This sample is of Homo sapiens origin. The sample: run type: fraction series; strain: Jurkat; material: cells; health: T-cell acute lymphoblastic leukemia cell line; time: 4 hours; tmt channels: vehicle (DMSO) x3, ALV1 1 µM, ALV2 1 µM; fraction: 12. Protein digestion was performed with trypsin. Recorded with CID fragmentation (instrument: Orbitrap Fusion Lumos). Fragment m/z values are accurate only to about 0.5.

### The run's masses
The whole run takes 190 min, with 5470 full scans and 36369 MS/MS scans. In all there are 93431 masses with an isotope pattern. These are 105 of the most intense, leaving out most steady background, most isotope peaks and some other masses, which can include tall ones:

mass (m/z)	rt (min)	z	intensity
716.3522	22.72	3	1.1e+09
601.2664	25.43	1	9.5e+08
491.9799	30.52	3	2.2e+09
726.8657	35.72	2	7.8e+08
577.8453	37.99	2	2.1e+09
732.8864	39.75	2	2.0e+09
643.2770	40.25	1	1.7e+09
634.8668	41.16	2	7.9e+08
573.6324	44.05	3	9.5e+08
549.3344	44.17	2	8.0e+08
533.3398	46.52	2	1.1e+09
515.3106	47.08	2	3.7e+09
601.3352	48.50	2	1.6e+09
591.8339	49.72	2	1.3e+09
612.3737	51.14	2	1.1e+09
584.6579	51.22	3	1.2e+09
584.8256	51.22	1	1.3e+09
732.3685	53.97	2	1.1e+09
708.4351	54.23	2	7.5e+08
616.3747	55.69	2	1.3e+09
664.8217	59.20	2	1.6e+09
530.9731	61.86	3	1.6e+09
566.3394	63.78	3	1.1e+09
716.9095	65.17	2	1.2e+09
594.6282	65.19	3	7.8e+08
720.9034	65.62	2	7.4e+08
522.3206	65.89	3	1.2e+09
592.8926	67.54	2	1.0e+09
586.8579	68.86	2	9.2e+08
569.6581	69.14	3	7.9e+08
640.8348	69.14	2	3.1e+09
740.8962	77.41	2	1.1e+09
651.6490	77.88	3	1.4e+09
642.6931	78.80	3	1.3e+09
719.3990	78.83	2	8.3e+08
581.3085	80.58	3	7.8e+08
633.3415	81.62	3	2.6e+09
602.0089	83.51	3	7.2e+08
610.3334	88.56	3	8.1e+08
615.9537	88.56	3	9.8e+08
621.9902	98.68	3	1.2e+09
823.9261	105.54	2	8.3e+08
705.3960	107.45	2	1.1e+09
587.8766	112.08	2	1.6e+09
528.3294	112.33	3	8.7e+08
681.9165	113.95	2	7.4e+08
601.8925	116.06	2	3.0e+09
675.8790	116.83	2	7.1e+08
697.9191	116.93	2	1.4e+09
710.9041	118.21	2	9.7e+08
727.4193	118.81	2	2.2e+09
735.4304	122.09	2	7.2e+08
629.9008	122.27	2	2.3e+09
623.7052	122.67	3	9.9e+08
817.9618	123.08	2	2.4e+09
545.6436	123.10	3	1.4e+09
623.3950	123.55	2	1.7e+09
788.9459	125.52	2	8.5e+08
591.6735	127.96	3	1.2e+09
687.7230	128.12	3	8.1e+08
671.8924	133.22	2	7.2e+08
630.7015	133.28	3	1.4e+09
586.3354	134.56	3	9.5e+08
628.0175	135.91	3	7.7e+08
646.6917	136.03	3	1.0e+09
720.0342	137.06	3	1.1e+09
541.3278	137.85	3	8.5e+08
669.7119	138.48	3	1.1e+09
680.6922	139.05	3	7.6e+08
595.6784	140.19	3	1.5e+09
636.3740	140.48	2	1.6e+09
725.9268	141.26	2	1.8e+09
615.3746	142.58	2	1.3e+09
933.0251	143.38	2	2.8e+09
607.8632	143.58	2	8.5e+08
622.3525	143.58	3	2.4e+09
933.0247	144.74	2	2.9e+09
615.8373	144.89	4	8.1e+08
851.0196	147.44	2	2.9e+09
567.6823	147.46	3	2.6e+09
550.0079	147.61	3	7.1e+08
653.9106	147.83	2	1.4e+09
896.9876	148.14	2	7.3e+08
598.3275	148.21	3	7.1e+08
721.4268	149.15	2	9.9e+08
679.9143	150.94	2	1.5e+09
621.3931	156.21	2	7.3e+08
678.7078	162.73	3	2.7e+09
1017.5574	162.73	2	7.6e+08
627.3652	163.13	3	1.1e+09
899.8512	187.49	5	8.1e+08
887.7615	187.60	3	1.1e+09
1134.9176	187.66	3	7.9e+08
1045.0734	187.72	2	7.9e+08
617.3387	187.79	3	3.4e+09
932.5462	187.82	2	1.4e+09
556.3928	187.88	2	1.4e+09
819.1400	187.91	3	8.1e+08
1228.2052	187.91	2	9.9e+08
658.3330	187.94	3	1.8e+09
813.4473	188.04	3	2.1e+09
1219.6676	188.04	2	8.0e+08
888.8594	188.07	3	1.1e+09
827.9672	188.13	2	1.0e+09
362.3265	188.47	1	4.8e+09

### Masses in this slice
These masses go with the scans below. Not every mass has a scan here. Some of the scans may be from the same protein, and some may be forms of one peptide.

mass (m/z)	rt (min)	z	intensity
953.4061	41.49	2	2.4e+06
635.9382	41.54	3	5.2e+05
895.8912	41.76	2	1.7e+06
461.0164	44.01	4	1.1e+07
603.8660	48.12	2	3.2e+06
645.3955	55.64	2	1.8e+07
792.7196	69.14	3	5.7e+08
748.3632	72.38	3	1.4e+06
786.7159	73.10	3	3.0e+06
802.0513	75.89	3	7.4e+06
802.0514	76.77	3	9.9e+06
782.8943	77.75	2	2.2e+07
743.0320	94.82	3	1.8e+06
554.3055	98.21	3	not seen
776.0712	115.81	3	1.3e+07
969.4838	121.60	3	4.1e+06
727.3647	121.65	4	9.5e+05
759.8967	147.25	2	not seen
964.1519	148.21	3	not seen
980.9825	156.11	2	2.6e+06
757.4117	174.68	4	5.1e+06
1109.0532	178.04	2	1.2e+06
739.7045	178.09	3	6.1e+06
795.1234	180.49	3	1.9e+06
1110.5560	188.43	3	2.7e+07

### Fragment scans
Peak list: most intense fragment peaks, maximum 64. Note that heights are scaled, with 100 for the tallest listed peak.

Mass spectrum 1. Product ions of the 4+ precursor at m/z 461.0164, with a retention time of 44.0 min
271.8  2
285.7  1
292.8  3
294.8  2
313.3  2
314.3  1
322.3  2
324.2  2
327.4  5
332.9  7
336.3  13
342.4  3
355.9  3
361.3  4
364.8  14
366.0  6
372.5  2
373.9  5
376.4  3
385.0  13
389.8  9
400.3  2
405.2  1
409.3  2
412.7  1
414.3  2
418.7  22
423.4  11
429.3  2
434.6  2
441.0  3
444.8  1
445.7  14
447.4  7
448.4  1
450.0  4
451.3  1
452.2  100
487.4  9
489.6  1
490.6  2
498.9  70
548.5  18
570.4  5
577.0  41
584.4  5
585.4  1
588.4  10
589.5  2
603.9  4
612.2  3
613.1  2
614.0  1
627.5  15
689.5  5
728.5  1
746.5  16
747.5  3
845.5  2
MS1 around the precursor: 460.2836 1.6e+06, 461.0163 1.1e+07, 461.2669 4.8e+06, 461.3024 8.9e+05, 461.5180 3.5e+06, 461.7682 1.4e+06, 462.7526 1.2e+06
Putative peptide: [TMT6plex]-SGLTTGVAFGHHAK[TMT6plex] (confident)
Protein: Pre-mRNA-processing factor 19 (PRPF19, Q9UMS4)
Matched peaks: 376.4 y1 +K[TMT6plex], 447.4 y2 +A, 584.4 y3 +H, 292.8 y3 2+, 361.3 y4 2+ +H, 389.8 y5 2+ +G, 498.9 y7 2+ +AF, 548.5 y8 2+ +V, 577.0 y9 2+ +G, 385.0 y9 3+, 627.5 y10 2+ +T, 418.7 y10 3+, 452.2 y11 3+ +T, 487.4 b3 +[TMT6plex]-SGL, 588.4 b4 +T, 689.5 b5 +T, 746.5 b6 +G, 845.5 b7 +V, 423.4 b7 2+, 570.4 b4-H2O, 448.4 y2 isotope, 585.4 y3 isotope, 589.5 b4 isotope, 747.5 b6 isotope

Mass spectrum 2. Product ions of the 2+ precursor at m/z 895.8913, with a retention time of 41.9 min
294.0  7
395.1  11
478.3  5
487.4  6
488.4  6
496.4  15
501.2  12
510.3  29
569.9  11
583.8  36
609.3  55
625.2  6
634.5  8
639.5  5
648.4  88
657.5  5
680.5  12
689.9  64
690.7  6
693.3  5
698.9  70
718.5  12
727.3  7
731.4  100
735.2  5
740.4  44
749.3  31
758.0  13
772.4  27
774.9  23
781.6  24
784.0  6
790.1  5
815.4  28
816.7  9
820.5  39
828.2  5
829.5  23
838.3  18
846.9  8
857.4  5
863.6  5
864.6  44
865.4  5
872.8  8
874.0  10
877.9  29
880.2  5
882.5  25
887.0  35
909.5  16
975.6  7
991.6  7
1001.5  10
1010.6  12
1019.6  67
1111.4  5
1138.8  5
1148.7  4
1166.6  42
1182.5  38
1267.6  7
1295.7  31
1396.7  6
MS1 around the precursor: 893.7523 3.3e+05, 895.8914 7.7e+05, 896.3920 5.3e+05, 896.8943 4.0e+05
Putative peptide: [TMT6plex]-TYDATTHFETTC[Carbamidomethyl]D (confident)
Protein: Rab GDP dissociation inhibitor beta (GDI2, P50395)
Matched peaks: 294.0 y2 +C[Carbamidomethyl]D, 395.1 y3 +T, 496.4 y4 +T, 625.2 y5 +E, 772.4 y6 +F, 909.5 y7 +H, 1010.6 y8 +T, 1111.4 y9 +T, 1182.5 y10 +A, 609.3 b3 +[TMT6plex]-TYD, 680.5 b4 +A, 781.6 b5 +T, 882.5 b6 +T, 1019.6 b7 +H, 510.3 b7 2+, 1166.6 b8 +F, 583.8 b8 2+, 1295.7 b9 +E, 648.4 b9 2+, 1396.7 b10 +T, 698.9 b10 2+, 829.5 b12 2+ +TC[Carbamidomethyl], 478.3 y4-H2O, 864.6 b6-H2O, 1001.5 b7-H2O, 1148.7 b8-H2O, 991.6 a7, 1267.6 a9, 887.0 prec-H2O 2+, 865.4 b6-H2O isotope

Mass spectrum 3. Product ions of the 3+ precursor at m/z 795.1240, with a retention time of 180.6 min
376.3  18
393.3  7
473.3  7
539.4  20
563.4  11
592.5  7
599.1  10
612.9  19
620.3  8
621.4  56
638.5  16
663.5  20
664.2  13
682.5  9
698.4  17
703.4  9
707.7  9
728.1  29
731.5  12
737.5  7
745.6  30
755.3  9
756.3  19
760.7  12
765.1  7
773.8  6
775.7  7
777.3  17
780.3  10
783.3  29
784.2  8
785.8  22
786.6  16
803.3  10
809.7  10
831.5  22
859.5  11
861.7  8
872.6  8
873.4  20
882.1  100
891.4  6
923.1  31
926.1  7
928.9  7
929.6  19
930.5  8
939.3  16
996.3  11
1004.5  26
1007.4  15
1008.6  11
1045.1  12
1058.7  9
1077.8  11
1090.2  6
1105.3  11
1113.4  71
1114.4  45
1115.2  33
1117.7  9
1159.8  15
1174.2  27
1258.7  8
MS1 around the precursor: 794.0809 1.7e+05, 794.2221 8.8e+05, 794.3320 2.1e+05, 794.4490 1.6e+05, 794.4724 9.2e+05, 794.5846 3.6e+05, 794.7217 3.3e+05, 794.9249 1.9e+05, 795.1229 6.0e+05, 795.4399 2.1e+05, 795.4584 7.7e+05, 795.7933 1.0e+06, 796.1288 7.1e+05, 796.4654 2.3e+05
Putative peptide: [TMT6plex]-YLDFK[TMT6plex]VTEGSFVYK[TMT6plex] (confident)
Protein: Rab GDP dissociation inhibitor beta (GDI2, P50395)
Matched peaks: 376.3 y1 +K[TMT6plex], 539.4 y2 +Y, 638.5 y3 +V, 872.6 y5 +SF, 929.6 y6 +G, 1058.7 y7 +E, 1159.8 y8 +T, 1258.7 y9 +V, 882.1 y11 2+ +FK[TMT6plex], 996.3 y13 2+ +LD, 393.3 b1 +[TMT6plex]-Y, 621.4 b3 +LD, 563.4 b5 2+ +FK[TMT6plex], 612.9 b6 2+ +V, 663.5 b7 2+ +T, 728.1 b8 2+ +E, 923.1 b12 2+, 1004.5 b13 2+ +Y, 930.5 y6 isotope

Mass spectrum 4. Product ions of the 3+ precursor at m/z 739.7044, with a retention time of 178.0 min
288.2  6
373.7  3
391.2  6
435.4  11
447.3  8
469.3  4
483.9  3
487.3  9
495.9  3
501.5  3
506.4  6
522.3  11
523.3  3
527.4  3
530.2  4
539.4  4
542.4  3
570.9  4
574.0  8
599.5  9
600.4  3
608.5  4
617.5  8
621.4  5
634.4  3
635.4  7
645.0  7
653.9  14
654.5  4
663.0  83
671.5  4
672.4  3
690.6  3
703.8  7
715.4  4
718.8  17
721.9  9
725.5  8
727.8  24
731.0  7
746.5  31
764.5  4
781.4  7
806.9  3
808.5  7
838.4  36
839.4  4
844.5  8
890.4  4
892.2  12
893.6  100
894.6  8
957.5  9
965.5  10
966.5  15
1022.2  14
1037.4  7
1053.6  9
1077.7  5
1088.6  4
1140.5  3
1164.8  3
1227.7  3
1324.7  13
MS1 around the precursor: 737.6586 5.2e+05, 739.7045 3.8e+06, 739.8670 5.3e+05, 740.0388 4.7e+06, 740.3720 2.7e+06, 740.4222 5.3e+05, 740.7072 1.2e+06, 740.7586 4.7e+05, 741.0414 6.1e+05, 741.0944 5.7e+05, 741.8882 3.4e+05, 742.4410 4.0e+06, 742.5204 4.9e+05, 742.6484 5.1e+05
Putative peptide: [TMT6plex]-LAQGFFPSSSQGC[Carbamidomethyl]DAFLR (confident)
Protein: Lysine-specific demethylase 4C (KDM4C, Q9H3R0)
Matched peaks: 288.2 y2 +LR, 435.4 y3 +F, 506.4 y4 +A, 621.4 y5 +D, 781.4 y6 +C[Carbamidomethyl], 391.2 y6 2+, 838.4 y7 +G, 966.5 y8 +Q, 483.9 y8 2+, 1053.6 y9 +S, 527.4 y9 2+, 1140.5 y10 +S, 570.9 y10 2+, 1227.7 y11 +S, 1324.7 y12 +P, 663.0 y12 2+, 542.4 b3 +[TMT6plex]-LAQ, 599.5 b4 +G, 746.5 b5 +F, 893.6 b6 +F, 1077.7 b8 +PS, 1164.8 b9 +S, 690.6 b11 2+ +SQ, 718.8 b12 2+ +G, 892.2 b15 2+ +C[Carbamidomethyl]DA, 965.5 b16 2+ +F, 1022.2 b17 2+ +L, 764.5 y6-NH3, 653.9 y12-H2O 2+, 574.0 b9-H2O 2+, 617.5 b10-H2O 2+, 600.4 b4 isotope, 839.4 y7 isotope, 894.6 b6 isotope

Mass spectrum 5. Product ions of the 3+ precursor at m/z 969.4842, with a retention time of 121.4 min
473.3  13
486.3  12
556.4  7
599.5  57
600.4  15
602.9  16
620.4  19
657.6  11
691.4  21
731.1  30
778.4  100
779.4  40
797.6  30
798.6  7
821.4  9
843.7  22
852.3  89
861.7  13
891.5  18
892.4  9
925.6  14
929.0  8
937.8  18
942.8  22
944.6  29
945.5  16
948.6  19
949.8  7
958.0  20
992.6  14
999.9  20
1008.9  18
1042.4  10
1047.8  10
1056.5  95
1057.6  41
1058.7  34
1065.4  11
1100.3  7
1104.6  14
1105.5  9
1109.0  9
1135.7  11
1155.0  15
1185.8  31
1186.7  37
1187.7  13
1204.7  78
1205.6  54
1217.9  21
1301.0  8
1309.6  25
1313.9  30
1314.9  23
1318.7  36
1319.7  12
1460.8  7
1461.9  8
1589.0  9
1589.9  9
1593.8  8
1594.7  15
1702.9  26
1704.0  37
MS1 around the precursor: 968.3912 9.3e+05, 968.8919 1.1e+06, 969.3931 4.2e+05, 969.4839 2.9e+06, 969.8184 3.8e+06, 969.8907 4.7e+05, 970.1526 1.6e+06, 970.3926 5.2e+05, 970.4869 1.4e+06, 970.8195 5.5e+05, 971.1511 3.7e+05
Putative peptide: [TMT6plex]-QQLPTFLQQM[Oxidation]QNPDTLSAM[Oxidation]SNPR (confident)
Protein: Ubiquilin-1 (UBQLN1, Q9UMX0)
Matched peaks: 473.3 y4, 620.4 y5 +M[Oxidation], 691.4 y6 +A, 778.4 y7 +S, 891.5 y8 +L, 992.6 y9 +T, 1204.7 y11 +PD, 602.9 y11 2+, 1318.7 y12 +N, 1593.8 y14 +M[Oxidation]Q, 861.7 y15 2+ +Q, 925.6 y16 2+ +Q, 1155.0 y20 2+, 486.3 b2 +[TMT6plex]-QQ, 599.5 b3 +L, 944.6 b6 +PTF, 1185.8 b8 +LQ, 1313.9 b9 +Q, 657.6 b9 2+, 1460.8 b10 +M[Oxidation], 731.1 b10 2+, 1589.0 b11 +Q, 1702.9 b12 +N, 852.3 b12 2+, 958.0 b14 2+ +PD, 1008.9 b15 2+ +T, 1065.4 b16 2+ +L, 1109.0 b17 2+ +S, 1217.9 b19 2+ +AM[Oxidation], 797.6 b5 or y14 2+, 600.4 b3 isotope, 779.4 y7 isotope, 892.4 y8 isotope, 945.5 b6 isotope, 1205.6 y11 isotope, 1314.9 b9 isotope, 1319.7 y12 isotope, 1461.9 b10 isotope, 1589.9 b11 isotope

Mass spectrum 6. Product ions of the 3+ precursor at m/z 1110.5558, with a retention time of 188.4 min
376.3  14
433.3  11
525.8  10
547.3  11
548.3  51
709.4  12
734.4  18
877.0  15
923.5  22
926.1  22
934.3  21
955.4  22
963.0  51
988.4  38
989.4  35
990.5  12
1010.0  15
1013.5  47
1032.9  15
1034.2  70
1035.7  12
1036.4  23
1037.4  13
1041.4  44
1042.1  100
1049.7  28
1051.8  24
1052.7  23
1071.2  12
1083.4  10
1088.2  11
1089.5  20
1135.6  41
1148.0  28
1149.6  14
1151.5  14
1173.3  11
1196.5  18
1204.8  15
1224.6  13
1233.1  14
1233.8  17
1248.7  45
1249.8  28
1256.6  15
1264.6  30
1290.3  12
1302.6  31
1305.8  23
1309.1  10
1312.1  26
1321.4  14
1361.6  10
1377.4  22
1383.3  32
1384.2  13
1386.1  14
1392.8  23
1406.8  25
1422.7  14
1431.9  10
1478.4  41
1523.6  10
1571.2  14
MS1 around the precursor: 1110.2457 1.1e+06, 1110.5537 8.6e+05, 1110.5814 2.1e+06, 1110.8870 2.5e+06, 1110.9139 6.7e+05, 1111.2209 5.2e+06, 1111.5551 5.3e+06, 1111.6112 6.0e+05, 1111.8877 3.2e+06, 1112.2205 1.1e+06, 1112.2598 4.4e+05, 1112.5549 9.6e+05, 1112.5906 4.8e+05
Putative peptide: [Acetyl]-MNEEYDVIVLGTGLTEC[Carbamidomethyl]ILSGIM[Oxidation]SVNGK[TMT6plex] (confident)
Protein: Rab GDP dissociation inhibitor beta (GDI2, P50395)
Matched peaks: 376.3 y1 +K[TMT6plex], 433.3 y2 +G, 547.3 y3 +N, 525.8 y8 2+, 934.3 y15 2+, 963.0 y16 2+ +G, 1041.4 y18 2+ +GT, 1148.0 y20 2+ +VL, 709.4 b5, 923.5 b7 +DV, 1036.4 b8 +I, 1135.6 b9 +V, 1248.7 b10 +L, 1305.8 b11 +G, 1406.8 b12 +T, 1233.8 y10-NH3, 1088.2 b19-H2O 2+, 1290.3 b23-H2O 2+, 1383.3 b25-H2O 2+, 1037.4 b8 isotope, 1249.8 b10 isotope

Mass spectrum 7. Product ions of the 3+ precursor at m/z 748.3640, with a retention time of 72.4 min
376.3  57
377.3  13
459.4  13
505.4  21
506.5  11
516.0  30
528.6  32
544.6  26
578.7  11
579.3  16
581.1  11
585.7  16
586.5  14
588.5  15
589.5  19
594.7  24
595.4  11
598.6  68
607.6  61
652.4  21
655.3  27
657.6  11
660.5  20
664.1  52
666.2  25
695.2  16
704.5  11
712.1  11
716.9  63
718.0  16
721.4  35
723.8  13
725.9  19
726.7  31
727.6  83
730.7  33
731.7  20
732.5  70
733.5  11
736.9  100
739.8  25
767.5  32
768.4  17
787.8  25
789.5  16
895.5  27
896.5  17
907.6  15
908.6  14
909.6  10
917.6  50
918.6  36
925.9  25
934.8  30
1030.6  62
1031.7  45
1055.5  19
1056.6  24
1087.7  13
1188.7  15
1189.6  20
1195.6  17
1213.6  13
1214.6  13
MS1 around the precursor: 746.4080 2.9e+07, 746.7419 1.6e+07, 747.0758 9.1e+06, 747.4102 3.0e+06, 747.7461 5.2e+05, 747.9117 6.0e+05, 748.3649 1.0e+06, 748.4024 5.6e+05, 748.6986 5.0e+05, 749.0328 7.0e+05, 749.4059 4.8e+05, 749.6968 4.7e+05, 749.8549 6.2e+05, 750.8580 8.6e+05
Putative peptide: [TMT6plex]-VAMEEQLGTC[Carbamidomethyl]QDM[Oxidation]EK[TMT6plex] (confident)
Protein: Adenomatous polyposis coli protein (APC, P25054)
Matched peaks: 376.3 y1 +K[TMT6plex], 505.4 y2 +E, 652.4 y3 +M[Oxidation], 767.5 y4 +D, 895.5 y5 +Q, 1055.5 y6 +C[Carbamidomethyl], 528.6 y6 2+, 1213.6 y8 +GT, 607.6 y8 2+, 664.1 y9 2+ +L, 660.5 b4, 789.5 b5 +E, 917.6 b6 +Q, 1030.6 b7 +L, 516.0 b7 2+, 1087.7 b8 +G, 544.6 b8 2+, 1188.7 b9 +T, 934.8 b14 2+, 377.3 y1 isotope, 768.4 y4 isotope, 896.5 y5 isotope, 918.6 b6 isotope, 1031.7 b7 isotope

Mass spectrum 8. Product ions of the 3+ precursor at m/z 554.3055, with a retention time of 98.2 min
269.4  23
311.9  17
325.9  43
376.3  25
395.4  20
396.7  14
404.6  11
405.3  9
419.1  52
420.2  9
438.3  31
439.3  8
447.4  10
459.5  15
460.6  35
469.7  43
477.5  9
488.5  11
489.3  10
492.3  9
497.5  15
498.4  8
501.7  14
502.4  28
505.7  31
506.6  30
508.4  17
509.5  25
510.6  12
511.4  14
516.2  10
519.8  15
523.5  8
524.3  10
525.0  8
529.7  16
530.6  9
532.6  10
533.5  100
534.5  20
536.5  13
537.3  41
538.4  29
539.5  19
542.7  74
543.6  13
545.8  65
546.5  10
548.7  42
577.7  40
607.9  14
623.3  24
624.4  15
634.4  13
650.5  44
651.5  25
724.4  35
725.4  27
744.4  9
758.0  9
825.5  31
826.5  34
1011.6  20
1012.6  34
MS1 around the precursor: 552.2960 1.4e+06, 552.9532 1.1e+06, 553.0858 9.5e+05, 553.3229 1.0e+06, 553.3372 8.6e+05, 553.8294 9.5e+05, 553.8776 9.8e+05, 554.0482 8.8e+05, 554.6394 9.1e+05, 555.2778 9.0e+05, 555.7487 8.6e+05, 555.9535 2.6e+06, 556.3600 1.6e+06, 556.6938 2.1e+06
Putative peptide: [TMT6plex]-AHVLWTTDIYGR (confident)
Protein: Leucine-rich repeat-containing protein 14 (LRRC14, Q15048)
Matched peaks: 395.4 y3 +YGR, 508.4 y4 +I, 623.3 y5 +D, 724.4 y6 +T, 825.5 y7 +T, 1011.6 y8 +W, 438.3 b2 +[TMT6plex]-AH, 537.3 b3 +V, 269.4 b3 2+, 650.5 b4 +L, 325.9 b4 2+, 419.1 b5 2+ +W, 469.7 b6 2+ +T, 519.8 b7 2+ +T, 577.7 b8 2+ +D, 744.4 b11 2+ +IYG, 548.7 prec-H2O 3+, 439.3 b2 isotope

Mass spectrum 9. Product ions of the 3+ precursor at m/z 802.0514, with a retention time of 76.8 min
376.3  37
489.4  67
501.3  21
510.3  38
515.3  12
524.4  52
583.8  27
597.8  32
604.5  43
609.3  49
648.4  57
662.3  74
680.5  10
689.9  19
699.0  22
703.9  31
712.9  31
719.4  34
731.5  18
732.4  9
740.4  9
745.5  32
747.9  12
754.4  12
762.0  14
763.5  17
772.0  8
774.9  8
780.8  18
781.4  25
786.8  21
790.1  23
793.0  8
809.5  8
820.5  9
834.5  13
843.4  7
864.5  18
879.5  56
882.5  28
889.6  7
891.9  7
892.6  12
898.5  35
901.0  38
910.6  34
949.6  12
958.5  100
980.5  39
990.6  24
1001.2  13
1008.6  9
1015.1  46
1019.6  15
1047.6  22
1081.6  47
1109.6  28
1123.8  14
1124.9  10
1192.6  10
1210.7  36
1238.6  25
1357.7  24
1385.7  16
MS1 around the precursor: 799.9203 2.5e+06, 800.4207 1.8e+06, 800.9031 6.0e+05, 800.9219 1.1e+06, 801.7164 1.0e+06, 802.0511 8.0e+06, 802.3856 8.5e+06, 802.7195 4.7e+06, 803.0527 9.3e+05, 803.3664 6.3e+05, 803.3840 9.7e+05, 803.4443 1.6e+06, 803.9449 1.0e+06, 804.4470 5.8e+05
Putative peptide: [TMT6plex]-TYDATTHFET[Formyl]TC[Carbamidomethyl]DDIK[TMT6plex] (unlikely) / [TMT6plex]-TYDATT[Formyl]HFETTC[Carbamidomethyl]DDIK[TMT6plex] (unlikely) / [TMT6plex]-TYDATTHFETT[Formyl]C[Carbamidomethyl]DDIK[TMT6plex] (unlikely) / [TMT6plex]-TYDAT[Formyl]THFETTC[Carbamidomethyl]DDIK[TMT6plex] (unlikely)
Same sequence; the site is what is uncertain.
Protein: Rab GDP dissociation inhibitor beta (GDI2, P50395)
Matched peaks, taking the likeliest candidate: 376.3 y1 +K[TMT6plex], 489.4 y2 +I, 604.5 y3 +D, 719.4 y4 +D, 879.5 y5 +C[Carbamidomethyl], 980.5 y6 +T, 1109.6 y7 +T[Formyl], 1238.6 y8 +E, 1385.7 y9 +F, 762.0 y10 2+ +H, 898.5 y13 2+ +ATT, 609.3 b3 +[TMT6plex]-TYD, 680.5 b4 +A, 781.4 b5 +T, 882.5 b6 +T, 1019.6 b7 +H, 510.3 b7 2+, 583.8 b8 2+ +F, 648.4 b9 2+ +E, 712.9 b10 2+ +T[Formyl], 763.5 b11 2+ +T, 843.4 b12 2+ +C[Carbamidomethyl], 901.0 b13 2+ +D, 958.5 b14 2+ +D, 1015.1 b15 2+ +I, 889.6 y13-H2O 2+, 662.3 b4-H2O, 864.5 b6-H2O, 703.9 b10-H2O 2+, 754.4 b11-H2O 2+, 834.5 b12-H2O 2+, 891.9 b13-H2O 2+, 949.6 b14-H2O 2+

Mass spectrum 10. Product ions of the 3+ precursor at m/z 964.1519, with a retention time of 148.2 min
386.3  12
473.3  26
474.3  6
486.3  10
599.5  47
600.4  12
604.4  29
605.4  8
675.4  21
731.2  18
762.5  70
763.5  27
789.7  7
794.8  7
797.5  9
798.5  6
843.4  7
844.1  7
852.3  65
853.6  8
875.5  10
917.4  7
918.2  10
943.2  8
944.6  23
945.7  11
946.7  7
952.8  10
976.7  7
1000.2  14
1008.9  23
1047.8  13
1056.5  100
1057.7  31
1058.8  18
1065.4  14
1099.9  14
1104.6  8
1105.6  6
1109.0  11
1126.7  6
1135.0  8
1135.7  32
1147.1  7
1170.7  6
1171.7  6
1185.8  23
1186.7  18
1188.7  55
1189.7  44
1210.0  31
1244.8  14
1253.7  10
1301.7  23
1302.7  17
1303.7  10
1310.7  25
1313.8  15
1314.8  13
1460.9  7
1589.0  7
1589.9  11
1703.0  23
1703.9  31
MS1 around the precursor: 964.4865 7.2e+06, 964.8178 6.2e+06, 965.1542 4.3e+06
Against scan 5, the neutral mass is about 16.00 Da lighter. Recurring here: scan 5's b10, b11, b12, b12 2+, b15 2+, b16 2+, b17 2+ and y4. Moved by the same mass, divided by the ion's charge: scan 5's b19 2+ to 1210.0, y5 to 604.4, y6 to 675.4, y7 to 762.5, y8 to 875.5.
Putative peptide: [TMT6plex]-QQLPTFLQQM[Oxidation]QNPDTLSAMSNPR (confident)
Protein: Ubiquilin-1 (UBQLN1, Q9UMX0)
Matched peaks: 386.3 y3 +NPR, 473.3 y4 +S, 604.4 y5 +M, 675.4 y6 +A, 762.5 y7 +S, 875.5 y8 +L, 976.7 y9 +T, 1188.7 y11 +PD, 789.7 y14 2+ +M[Oxidation]QN, 853.6 y15 2+ +Q, 917.4 y16 2+ +Q, 1047.8 y18 2+ +FL, 486.3 b2 +[TMT6plex]-QQ, 599.5 b3 +L, 797.5 b5 +PT, 944.6 b6 +F, 1185.8 b8 +LQ, 1313.8 b9 +Q, 1460.9 b10 +M[Oxidation], 1589.0 b11 +Q, 1703.0 b12 +N, 852.3 b12 2+, 1008.9 b15 2+ +PDT, 1065.4 b16 2+ +L, 1109.0 b17 2+ +S, 1210.0 b19 2+ +AM, 1170.7 y11-H2O, 474.3 y4 isotope, 600.4 b3 isotope, 605.4 y5 isotope, 763.5 y7 isotope, 798.5 b5 isotope, 945.7 b6 isotope, 1186.7 b8 isotope, 1189.7 y11 isotope, 1314.8 b9 isotope

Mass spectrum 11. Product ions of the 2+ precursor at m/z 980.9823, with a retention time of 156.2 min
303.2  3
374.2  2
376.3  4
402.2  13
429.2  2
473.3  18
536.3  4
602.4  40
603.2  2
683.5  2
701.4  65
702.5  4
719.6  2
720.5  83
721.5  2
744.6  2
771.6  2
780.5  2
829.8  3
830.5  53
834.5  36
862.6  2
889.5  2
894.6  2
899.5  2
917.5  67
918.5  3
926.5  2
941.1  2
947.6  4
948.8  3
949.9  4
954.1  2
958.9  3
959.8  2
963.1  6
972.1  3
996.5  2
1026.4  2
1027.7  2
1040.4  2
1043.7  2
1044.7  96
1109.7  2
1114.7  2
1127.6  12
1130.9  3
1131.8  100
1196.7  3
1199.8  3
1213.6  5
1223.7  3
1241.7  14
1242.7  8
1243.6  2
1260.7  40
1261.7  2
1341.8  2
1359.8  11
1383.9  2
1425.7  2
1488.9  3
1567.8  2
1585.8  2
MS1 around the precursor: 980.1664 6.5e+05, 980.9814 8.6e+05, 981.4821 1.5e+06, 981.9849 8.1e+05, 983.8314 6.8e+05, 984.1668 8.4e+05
Putative peptide: [Acetyl]-MEVAEVESPLNPSC[Carbamidomethyl]K[TMT6plex] (confident)
Protein: Lysine-specific demethylase 4C (KDM4C, Q9H3R0)
Matched peaks: 376.3 y1 +K[TMT6plex], 536.3 y2 +C[Carbamidomethyl], 720.5 y4 +PS, 834.5 y5 +N, 947.6 y6 +L, 1044.7 y7 +P, 1131.8 y8 +S, 1260.7 y9 +E, 1359.8 y10 +V, 1488.9 y11 +E, 780.5 y12 2+ +A, 303.2 b2 +[Acetyl]-ME, 402.2 b3 +V, 473.3 b4 +A, 602.4 b5 +E, 701.4 b6 +V, 830.5 b7 +E, 917.5 b8 +S, 1127.6 b10 +PL, 1241.7 b11 +N, 1425.7 b13 +PS, 1585.8 b14 +C[Carbamidomethyl], 1114.7 y8-NH3, 1341.8 y10-H2O, 771.6 y12-H2O 2+, 683.5 b6-H2O, 899.5 b8-H2O, 996.5 b9-H2O, 1109.7 b10-H2O, 1223.7 b11-H2O, 1567.8 b14-H2O, 374.2 a3, 889.5 a8, 1213.6 a11, 972.1 prec-H2O 2+, 603.2 b5 isotope, 721.5 y4 isotope, 918.5 b8 isotope, 948.8 y6 isotope, 1261.7 y9 isotope

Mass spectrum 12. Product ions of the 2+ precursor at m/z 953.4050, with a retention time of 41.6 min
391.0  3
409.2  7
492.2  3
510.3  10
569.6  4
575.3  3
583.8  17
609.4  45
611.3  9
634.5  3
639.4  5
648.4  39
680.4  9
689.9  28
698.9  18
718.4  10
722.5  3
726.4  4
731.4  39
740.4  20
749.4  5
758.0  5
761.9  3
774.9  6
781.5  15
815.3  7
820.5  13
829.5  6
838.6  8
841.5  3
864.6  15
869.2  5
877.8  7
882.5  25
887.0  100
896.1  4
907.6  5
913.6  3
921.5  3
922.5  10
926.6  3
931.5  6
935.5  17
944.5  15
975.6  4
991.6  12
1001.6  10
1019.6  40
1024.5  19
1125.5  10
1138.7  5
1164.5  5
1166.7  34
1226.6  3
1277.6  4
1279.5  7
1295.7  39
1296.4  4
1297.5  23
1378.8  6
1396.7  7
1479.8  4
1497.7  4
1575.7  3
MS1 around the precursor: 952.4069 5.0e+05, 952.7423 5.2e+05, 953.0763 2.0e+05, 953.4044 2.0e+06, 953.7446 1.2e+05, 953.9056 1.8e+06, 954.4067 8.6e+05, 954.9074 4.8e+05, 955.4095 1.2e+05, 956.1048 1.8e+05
Compared with scan 2, this peptide measures about 115.03 Da heavier. The peaks in common include scan 2's b7, b8, b8 2+, b9, b9 2+, b10, b10 2+ and b12 2+. Shifted by that mass: that scan's y2 to 409.2 (y3 here), y3 to 510.3 (y4 here), y4 to 611.3 (y5 here), y5 to 740.4 (y6 here), y7 to 1024.5 (y8 here).
Putative peptide: [TMT6plex]-TYDATTHFETTC[Carbamidomethyl]DD (confident)
Protein: Rab GDP dissociation inhibitor beta (GDI2, P50395)
Matched peaks: 409.2 y3 +C[Carbamidomethyl]DD, 510.3 y4 +T, 611.3 y5 +T, 740.4 y6 +E, 1024.5 y8 +HF, 1125.5 y9 +T, 1226.6 y10 +T, 1297.5 y11 +A, 1575.7 y13 +YD, 609.4 b3 +[TMT6plex]-TYD, 680.4 b4 +A, 781.5 b5 +T, 882.5 b6 +T, 1019.6 b7 +H, 1166.7 b8 +F, 583.8 b8 2+, 1295.7 b9 +E, 648.4 b9 2+, 1396.7 b10 +T, 698.9 b10 2+, 1497.7 b11 +T, 829.5 b12 2+ +C[Carbamidomethyl], 887.0 b13 2+ +D, 492.2 y4-H2O, 1279.5 y11-H2O, 864.6 b6-H2O, 1001.6 b7-H2O, 1277.6 b9-H2O, 1378.8 b10-H2O, 689.9 b10-H2O 2+, 1479.8 b11-H2O, 820.5 b12-H2O 2+, 991.6 a7, 1138.7 a8, 944.5 prec-H2O 2+

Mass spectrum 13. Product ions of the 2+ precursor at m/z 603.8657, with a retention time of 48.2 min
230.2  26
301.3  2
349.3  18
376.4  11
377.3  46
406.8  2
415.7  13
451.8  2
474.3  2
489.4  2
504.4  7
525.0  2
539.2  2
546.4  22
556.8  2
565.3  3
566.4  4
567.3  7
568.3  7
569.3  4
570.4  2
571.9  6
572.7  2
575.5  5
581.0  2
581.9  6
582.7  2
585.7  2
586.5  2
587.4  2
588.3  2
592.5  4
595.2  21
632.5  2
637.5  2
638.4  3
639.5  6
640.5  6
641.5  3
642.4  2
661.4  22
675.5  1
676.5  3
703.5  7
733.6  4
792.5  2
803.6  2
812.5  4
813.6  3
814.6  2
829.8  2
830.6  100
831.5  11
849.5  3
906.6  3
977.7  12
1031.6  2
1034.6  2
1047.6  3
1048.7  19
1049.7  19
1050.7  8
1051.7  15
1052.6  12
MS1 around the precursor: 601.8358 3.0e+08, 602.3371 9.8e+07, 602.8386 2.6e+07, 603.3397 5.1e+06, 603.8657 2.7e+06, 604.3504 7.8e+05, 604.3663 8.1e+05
Putative peptide: [TMT6plex]-FPGTAQK[TMT6plex] (confident)
Protein: Tumor necrosis factor receptor superfamily member 8 (TNFRSF8, P28908)
Matched peaks: 376.4 y1 +K[TMT6plex], 504.4 y2 +Q, 575.5 y3 +A, 676.5 y4 +T, 733.6 y5 +G, 830.6 y6 +P, 415.7 y6 2+, 377.3 b1 +[TMT6plex]-F, 474.3 b2 +P, 632.5 b4 +GT, 703.5 b5 +A, 831.5 b6 +Q, 812.5 y6-H2O, 349.3 a1, 595.2 prec-H2O 2+

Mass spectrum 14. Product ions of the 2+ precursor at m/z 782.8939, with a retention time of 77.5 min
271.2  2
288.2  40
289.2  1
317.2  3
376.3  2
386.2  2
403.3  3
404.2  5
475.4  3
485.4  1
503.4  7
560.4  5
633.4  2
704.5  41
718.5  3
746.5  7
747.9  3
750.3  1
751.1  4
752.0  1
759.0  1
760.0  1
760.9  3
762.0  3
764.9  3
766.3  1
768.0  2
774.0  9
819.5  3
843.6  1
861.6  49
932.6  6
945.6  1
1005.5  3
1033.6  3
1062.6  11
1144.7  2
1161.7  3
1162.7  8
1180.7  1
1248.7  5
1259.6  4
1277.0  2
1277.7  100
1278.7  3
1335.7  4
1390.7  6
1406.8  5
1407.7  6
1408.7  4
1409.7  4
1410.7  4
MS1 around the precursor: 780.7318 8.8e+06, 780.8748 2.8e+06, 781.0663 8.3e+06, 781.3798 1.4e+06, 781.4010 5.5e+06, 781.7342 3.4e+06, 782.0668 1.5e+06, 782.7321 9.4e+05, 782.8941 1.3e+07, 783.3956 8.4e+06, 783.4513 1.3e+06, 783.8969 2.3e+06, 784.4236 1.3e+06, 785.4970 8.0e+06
Putative peptide: [TMT6plex]-SSVGWDATEDLR (confident)
Protein: Rho GTPase-activating protein 25 (ARHGAP25, P42331)
Matched peaks: 288.2 y2 +LR, 403.3 y3 +D, 633.4 y5 +TE, 704.5 y6 +A, 819.5 y7 +D, 1005.5 y8 +W, 1062.6 y9 +G, 1161.7 y10 +V, 1248.7 y11 +S, 317.2 b1 +[TMT6plex]-S, 404.2 b2 +S, 503.4 b3 +V, 560.4 b4 +G, 746.5 b5 +W, 861.6 b6 +D, 932.6 b7 +A, 1033.6 b8 +T, 1162.7 b9 +E, 1277.7 b10 +D, 1390.7 b11 +L, 485.4 b3-H2O, 1259.6 b10-H2O, 475.4 a3, 718.5 a5, 774.0 prec-H2O 2+, 1278.7 b10 isotope

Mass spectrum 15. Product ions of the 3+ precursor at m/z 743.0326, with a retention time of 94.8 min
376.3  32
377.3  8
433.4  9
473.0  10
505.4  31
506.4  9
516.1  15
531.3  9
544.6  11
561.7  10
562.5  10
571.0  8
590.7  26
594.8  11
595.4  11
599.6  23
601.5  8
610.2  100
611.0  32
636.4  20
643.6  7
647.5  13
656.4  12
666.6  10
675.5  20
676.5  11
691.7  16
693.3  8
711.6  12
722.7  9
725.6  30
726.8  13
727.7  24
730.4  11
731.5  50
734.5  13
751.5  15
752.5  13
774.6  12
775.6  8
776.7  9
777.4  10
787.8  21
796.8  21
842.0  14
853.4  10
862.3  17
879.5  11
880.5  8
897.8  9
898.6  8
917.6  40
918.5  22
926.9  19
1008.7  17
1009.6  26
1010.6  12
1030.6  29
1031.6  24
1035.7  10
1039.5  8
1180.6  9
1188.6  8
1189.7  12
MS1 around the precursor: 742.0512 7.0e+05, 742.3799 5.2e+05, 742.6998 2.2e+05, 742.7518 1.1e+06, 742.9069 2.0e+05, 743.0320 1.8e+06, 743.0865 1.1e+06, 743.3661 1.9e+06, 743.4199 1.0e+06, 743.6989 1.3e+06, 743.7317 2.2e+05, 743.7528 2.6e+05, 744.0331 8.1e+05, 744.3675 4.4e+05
Compared with scan 7, the neutral mass is about 15.99 Da lighter. The peaks in common include scan 7's b7, b7 2+, b8 2+, b9, y1 and y2. Shifted by that mass, divided by the ion's charge: scan 7's y3 to 636.4, y4 to 751.5, y5 to 879.5, y6 to 1039.5, y8 2+ to 599.6.
Putative peptide: [TMT6plex]-VAMEEQLGTC[Carbamidomethyl]QDMEK[TMT6plex] (confident)
Protein: Adenomatous polyposis coli protein (APC, P25054)
Matched peaks: 376.3 y1 +K[TMT6plex], 505.4 y2 +E, 636.4 y3 +M, 751.5 y4 +D, 879.5 y5 +Q, 1039.5 y6 +C[Carbamidomethyl], 571.0 y7 2+ +T, 599.6 y8 2+ +G, 531.3 b3 +[TMT6plex]-VAM, 1030.6 b7, 516.1 b7 2+, 544.6 b8 2+ +G, 1188.6 b9 +T, 917.6 b14-H2O 2+ or b6, 377.3 y1 isotope, 506.4 y2 isotope, 880.5 y5 isotope, 1031.6 b7 isotope

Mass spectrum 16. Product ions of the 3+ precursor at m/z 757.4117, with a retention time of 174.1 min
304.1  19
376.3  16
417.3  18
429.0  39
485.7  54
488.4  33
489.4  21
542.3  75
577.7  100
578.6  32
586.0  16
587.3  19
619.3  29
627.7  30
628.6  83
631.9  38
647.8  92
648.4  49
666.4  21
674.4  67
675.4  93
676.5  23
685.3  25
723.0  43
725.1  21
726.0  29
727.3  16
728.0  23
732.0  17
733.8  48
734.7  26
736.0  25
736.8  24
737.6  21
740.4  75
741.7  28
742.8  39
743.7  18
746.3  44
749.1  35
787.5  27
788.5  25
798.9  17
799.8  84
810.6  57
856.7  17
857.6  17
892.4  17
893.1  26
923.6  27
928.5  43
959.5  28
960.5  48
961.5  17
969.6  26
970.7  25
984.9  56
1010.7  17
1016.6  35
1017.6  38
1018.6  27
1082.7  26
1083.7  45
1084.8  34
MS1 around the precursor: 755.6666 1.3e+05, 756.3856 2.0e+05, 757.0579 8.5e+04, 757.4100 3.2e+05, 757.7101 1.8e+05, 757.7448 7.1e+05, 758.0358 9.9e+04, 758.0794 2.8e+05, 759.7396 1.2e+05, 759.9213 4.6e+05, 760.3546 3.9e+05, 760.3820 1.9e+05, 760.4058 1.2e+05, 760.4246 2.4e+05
Putative peptide: [TMT6plex]-EANLQALIATGGDIN[Deamidated]AAIER (probable)
Protein: Ubiquilin-1 (UBQLN1, Q9UMX0) (or a close relative)
Matched peaks: 304.1 y2 +ER, 417.3 y3 +I, 488.4 y4 +A, 674.4 y6 +N[Deamidated]A, 787.5 y7 +I, 959.5 y9 +GD, 1016.6 y10 +G, 969.6 b7, 1082.7 b8 +I, 627.7 b10 2+ +AT, 685.3 b12 2+ +GG, 742.8 b13 2+ +D, 892.4 b16 2+ +IN[Deamidated]A, 856.7 b15 2+ or b6

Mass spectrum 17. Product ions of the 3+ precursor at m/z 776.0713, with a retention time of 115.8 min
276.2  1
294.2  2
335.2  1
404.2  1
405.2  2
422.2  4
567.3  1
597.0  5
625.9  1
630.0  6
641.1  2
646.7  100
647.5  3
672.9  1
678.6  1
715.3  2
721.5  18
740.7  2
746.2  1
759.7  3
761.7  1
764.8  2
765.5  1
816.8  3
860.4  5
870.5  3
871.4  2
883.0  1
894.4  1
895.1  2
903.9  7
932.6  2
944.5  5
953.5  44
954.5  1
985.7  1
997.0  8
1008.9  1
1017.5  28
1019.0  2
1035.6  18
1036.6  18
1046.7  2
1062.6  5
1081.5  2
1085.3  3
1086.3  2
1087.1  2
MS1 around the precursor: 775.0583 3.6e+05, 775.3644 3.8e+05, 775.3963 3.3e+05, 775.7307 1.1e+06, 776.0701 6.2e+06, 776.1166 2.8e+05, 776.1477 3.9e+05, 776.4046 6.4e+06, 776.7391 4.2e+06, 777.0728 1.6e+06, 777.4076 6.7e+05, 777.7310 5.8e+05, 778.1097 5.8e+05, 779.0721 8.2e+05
Putative peptide: [TMT6plex]-EK[TMT6plex]EEFAVPENSSVQQF (confident)
Protein: Ubiquilin-1 (UBQLN1, Q9UMX0) (or a close relative)
Matched peaks: 422.2 y3 +QQF, 1035.6 y9, 597.0 b6 2+, 646.7 b7 2+ +V, 759.7 b9 2+ +PE, 816.8 b10 2+ +N, 953.5 b13 2+ +SSV, 405.2 y3-NH3

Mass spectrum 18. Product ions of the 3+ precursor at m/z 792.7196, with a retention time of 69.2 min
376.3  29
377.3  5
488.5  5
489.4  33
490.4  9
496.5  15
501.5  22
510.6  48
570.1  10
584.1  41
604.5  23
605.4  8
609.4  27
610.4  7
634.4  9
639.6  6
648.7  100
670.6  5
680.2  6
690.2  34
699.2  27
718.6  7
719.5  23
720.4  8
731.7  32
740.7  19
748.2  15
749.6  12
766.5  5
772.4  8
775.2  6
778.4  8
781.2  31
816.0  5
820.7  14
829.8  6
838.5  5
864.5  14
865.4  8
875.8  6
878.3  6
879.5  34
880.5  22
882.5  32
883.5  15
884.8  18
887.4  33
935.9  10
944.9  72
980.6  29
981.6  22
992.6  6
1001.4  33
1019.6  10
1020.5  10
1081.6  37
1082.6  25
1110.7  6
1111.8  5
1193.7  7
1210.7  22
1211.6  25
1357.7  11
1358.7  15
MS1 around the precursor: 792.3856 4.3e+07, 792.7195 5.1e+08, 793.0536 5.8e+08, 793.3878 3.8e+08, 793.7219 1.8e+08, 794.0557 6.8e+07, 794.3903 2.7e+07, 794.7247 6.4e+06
Against scan 12, the neutral mass is about 470.34 Da heavier. The peaks in common include scan 12's b3, b6, b7, b8 2+, b9 2+, b10 2+ and b13 2+. Moved by the same mass: that scan's y3 to 879.5 (y5 here), y4 to 980.6 (y6 here), y5 to 1081.6 (y7 here), y6 to 1210.7 (y8 here).
Putative peptide: [TMT6plex]-TYDATTHFETTC[Carbamidomethyl]DDIK[TMT6plex] (confident)
Protein: Rab GDP dissociation inhibitor beta (GDI2, P50395)
Matched peaks: 376.3 y1 +K[TMT6plex], 489.4 y2 +I, 604.5 y3 +D, 719.5 y4 +D, 879.5 y5 +C[Carbamidomethyl], 980.6 y6 +T, 1081.6 y7 +T, 1210.7 y8 +E, 1357.7 y9 +F, 748.2 y10 2+ +H, 884.8 y13 2+ +ATT, 609.4 b3 +[TMT6plex]-TYD, 882.5 b6 +ATT, 1019.6 b7 +H, 510.6 b7 2+, 584.1 b8 2+ +F, 648.7 b9 2+ +E, 699.2 b10 2+ +T, 749.6 b11 2+ +T, 887.4 b13 2+ +C[Carbamidomethyl]D, 944.9 b14 2+ +D, 1001.4 b15 2+ +I, 1193.7 y8-NH3, 864.5 b6-H2O, 639.6 b9-H2O 2+, 740.7 b11-H2O 2+, 820.7 b12-H2O 2+, 377.3 y1 isotope, 490.4 y2 isotope, 605.4 y3 isotope, 610.4 b3 isotope, 720.4 y4 isotope, 865.4 b6-H2O isotope, 880.5 y5 isotope, 883.5 b6 isotope, 981.6 y6 isotope, 1082.6 y7 isotope

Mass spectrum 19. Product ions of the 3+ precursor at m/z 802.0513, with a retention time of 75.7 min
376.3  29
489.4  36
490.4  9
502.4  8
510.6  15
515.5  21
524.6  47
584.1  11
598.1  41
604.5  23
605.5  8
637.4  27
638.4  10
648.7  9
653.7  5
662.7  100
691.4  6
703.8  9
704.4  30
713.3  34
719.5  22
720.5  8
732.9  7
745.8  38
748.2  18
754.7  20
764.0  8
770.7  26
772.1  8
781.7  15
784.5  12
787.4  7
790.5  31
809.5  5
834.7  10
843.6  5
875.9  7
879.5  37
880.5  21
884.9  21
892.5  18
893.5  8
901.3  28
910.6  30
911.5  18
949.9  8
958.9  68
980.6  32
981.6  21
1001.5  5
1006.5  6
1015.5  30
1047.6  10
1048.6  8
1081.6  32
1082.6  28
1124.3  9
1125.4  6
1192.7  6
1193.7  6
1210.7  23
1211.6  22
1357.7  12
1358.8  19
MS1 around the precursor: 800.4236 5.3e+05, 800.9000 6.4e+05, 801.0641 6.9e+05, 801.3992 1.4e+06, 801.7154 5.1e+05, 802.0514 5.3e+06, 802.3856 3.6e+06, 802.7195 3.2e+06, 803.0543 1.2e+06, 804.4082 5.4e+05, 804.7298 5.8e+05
Against scan 18, the neutral mass is about 28.00 Da heavier. The peaks in common include scan 18's y4, y5, y6, y7, y8, y9, y10 2+ and y13 2+. Moved by the same mass, divided by the ion's charge: scan 18's b3 to 637.4, b6 to 910.6, b7 to 1047.6, b7 2+ to 524.6, b8 2+ to 598.1.
Putative peptide: [TMT6plex]-T[Formyl]YDATTHFETTC[Carbamidomethyl]DDIK[TMT6plex] (likely)
Protein: Rab GDP dissociation inhibitor beta (GDI2, P50395), if the peptide is right
Matched peaks: 376.3 y1 +K[TMT6plex], 489.4 y2 +I, 604.5 y3 +D, 719.5 y4 +D, 879.5 y5 +C[Carbamidomethyl], 980.6 y6 +T, 1081.6 y7 +T, 1210.7 y8 +E, 1357.7 y9 +F, 748.2 y10 2+ +H, 884.9 y13 2+ +ATT, 637.4 b3 +[TMT6plex]-T[Formyl]YD, 809.5 b5 +AT, 910.6 b6 +T, 1047.6 b7 +H, 524.6 b7 2+, 598.1 b8 2+ +F, 662.7 b9 2+ +E, 713.3 b10 2+ +T, 843.6 b12 2+ +TC[Carbamidomethyl], 901.3 b13 2+ +D, 1192.7 y8-H2O, 1193.7 y8-NH3, 892.5 b6-H2O, 834.7 b12-H2O 2+, 490.4 y2 isotope, 605.5 y3 isotope, 638.4 b3 isotope, 720.5 y4 isotope, 880.5 y5 isotope, 893.5 b6-H2O isotope, 911.5 b6 isotope, 981.6 y6 isotope, 1048.6 b7 isotope, 1211.6 y8 isotope

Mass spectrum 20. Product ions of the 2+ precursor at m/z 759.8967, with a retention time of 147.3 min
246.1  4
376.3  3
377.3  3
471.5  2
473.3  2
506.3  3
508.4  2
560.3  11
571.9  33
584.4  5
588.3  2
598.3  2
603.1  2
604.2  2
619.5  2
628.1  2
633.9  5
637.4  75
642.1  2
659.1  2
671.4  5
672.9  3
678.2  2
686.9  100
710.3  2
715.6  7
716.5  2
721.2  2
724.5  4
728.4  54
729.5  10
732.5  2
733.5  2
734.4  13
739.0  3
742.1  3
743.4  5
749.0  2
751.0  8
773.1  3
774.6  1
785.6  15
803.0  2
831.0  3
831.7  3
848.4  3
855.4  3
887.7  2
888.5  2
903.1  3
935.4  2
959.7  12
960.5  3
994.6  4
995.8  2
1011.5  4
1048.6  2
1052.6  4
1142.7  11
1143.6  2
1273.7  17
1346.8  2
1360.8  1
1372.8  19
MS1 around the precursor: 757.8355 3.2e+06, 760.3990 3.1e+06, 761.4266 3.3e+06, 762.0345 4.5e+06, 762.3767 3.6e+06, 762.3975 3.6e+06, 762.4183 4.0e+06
Putative peptide: [TMT6plex]-QLLSNPEMMVQ (confident)
Protein: Ubiquilin-1 (UBQLN1, Q9UMX0)
Matched peaks: 246.1 y2 +VQ, 377.3 y3 +M, 508.4 y4 +M, 637.4 y5 +E, 734.4 y6 +P, 848.4 y7 +N, 935.4 y8 +S, 1048.6 y9 +L, 584.4 b3 +[TMT6plex]-QLL, 671.4 b4 +S, 785.6 b5 +N, 1011.5 b7 +PE, 1142.7 b8 +M, 1273.7 b9 +M, 1372.8 b10 +V, 994.6 b7-NH3, 751.0 prec-H2O 2+

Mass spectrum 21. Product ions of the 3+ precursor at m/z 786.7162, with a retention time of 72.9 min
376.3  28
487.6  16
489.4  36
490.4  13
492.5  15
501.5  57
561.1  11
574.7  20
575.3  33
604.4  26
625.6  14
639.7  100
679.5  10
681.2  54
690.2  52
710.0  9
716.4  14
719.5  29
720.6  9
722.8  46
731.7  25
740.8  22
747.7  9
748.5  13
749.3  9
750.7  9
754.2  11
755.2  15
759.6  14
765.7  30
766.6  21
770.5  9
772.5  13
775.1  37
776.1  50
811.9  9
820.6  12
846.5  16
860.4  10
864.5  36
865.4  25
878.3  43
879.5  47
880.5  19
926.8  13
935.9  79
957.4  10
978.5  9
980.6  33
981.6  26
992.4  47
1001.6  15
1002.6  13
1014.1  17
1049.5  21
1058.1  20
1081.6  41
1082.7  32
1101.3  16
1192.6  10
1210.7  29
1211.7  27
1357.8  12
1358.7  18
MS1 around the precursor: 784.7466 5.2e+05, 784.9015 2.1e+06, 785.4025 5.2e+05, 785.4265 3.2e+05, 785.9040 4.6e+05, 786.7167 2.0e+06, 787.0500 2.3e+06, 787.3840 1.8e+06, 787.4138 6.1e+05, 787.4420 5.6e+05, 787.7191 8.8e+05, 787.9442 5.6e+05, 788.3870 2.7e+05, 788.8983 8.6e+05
Putative peptide: [TMT6plex]-TYD[Dehydrated]ATTHFETTC[Carbamidomethyl]DDIK[TMT6plex] (unlikely) / [TMT6plex]-TYDATT[Dehydrated]HFETTC[Carbamidomethyl]DDIK[TMT6plex] (unlikely) / [TMT6plex]-TYDAT[Dehydrated]THFETTC[Carbamidomethyl]DDIK[TMT6plex] (unlikely) / [TMT6plex]-T[Dehydrated]YDATTHFETTC[Carbamidomethyl]DDIK[TMT6plex] (unlikely)
Same sequence; the site is what is uncertain.
Protein: Rab GDP dissociation inhibitor beta (GDI2, P50395)
Matched peaks, taking the likeliest candidate: 376.3 y1 +K[TMT6plex], 489.4 y2 +I, 604.4 y3 +D, 719.5 y4 +D, 879.5 y5 +C[Carbamidomethyl], 980.6 y6 +T, 1081.6 y7 +T, 1210.7 y8 +E, 1357.8 y9 +F, 679.5 y9 2+, 864.5 b6, 1001.6 b7 +H, 501.5 b7 2+, 574.7 b8 2+ +F, 639.7 b9 2+ +E, 690.2 b10 2+ +T, 740.8 b11 2+ +T, 820.6 b12 2+ +C[Carbamidomethyl], 878.3 b13 2+ +D, 935.9 b14 2+ +D, 992.4 b15 2+ +I, 1192.6 y8-H2O, 846.5 b6-H2O, 490.4 y2 isotope, 720.6 y4 isotope, 865.4 b6 isotope, 880.5 y5 isotope, 981.6 y6 isotope, 1082.7 y7 isotope, 1211.7 y8 isotope

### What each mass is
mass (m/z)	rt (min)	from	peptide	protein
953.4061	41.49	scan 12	[TMT6plex]-TYDATTHFETTC[Carbamidomethyl]DD	GDI2
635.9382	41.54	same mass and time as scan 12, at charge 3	[TMT6plex]-TYDATTHFETTC[Carbamidomethyl]DD	GDI2
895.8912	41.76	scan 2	[TMT6plex]-TYDATTHFETTC[Carbamidomethyl]D	GDI2
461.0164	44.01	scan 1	[TMT6plex]-SGLTTGVAFGHHAK[TMT6plex]	PRPF19
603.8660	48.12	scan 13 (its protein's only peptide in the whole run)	[TMT6plex]-FPGTAQK[TMT6plex]	TNFRSF8 (rests on one peptide)
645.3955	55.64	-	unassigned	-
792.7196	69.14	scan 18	[TMT6plex]-TYDATTHFETTC[Carbamidomethyl]DDIK[TMT6plex]	GDI2
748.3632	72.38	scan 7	[TMT6plex]-VAMEEQLGTC[Carbamidomethyl]QDM[Oxidation]EK[TMT6plex]	APC
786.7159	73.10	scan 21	[TMT6plex]-TYD[Dehydrated]ATTHFETTC[Carbamidomethyl]DDIK[TMT6plex] (site uncertain)	GDI2
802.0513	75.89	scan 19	[TMT6plex]-T[Formyl]YDATTHFETTC[Carbamidomethyl]DDIK[TMT6plex] (uncertain)	GDI2, if the peptide is right
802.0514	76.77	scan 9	[TMT6plex]-TYDATTHFET[Formyl]TC[Carbamidomethyl]DDIK[TMT6plex] (site uncertain)	GDI2
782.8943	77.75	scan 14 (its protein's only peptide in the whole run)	[TMT6plex]-SSVGWDATEDLR	ARHGAP25 (rests on one peptide)
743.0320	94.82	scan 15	[TMT6plex]-VAMEEQLGTC[Carbamidomethyl]QDMEK[TMT6plex]	APC
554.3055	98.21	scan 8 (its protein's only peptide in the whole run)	[TMT6plex]-AHVLWTTDIYGR	LRRC14 (rests on one peptide)
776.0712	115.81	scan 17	[TMT6plex]-EK[TMT6plex]EEFAVPENSSVQQF	UBQLN1 (or a close relative)
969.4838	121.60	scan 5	[TMT6plex]-QQLPTFLQQM[Oxidation]QNPDTLSAM[Oxidation]SNPR	UBQLN1
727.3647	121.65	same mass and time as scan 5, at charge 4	[TMT6plex]-QQLPTFLQQM[Oxidation]QNPDTLSAM[Oxidation]SNPR	UBQLN1
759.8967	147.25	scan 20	[TMT6plex]-QLLSNPEMMVQ	UBQLN1
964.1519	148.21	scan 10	[TMT6plex]-QQLPTFLQQM[Oxidation]QNPDTLSAMSNPR	UBQLN1
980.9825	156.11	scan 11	[Acetyl]-MEVAEVESPLNPSC[Carbamidomethyl]K[TMT6plex]	KDM4C
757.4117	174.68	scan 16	[TMT6plex]-EANLQALIATGGDIN[Deamidated]AAIER	UBQLN1 (or a close relative)
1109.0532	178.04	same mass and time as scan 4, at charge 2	[TMT6plex]-LAQGFFPSSSQGC[Carbamidomethyl]DAFLR	KDM4C
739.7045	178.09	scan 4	[TMT6plex]-LAQGFFPSSSQGC[Carbamidomethyl]DAFLR	KDM4C
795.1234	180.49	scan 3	[TMT6plex]-YLDFK[TMT6plex]VTEGSFVYK[TMT6plex]	GDI2
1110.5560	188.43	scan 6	[Acetyl]-MNEEYDVIVLGTGLTEC[Carbamidomethyl]ILSGIM[Oxidation]SVNGK[TMT6plex]	GDI2

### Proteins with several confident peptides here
- Scans 2, 3, 6, 9, 12, 18 and 21: 5 peptides of Rab GDP dissociation inhibitor beta (GDI2, P50395). These scans cover residues 1-28, 99-112 and 403-418 of its 445 residues. Scan 19 may belong here too.
- Scans 4 and 11: 2 peptides of Lysine-specific demethylase 4C (KDM4C, Q9H3R0). These scans cover residues 1-15 and 224-241 of its 1056 residues.
- Scans 5, 10, 16, 17 and 20: 4 peptides of Ubiquilin-1 (UBQLN1, Q9UMX0). These scans cover residues 46-61, 178-188, 436-458 and 563-582 of its 589 residues. 2 of the peptides could also come from a close relative.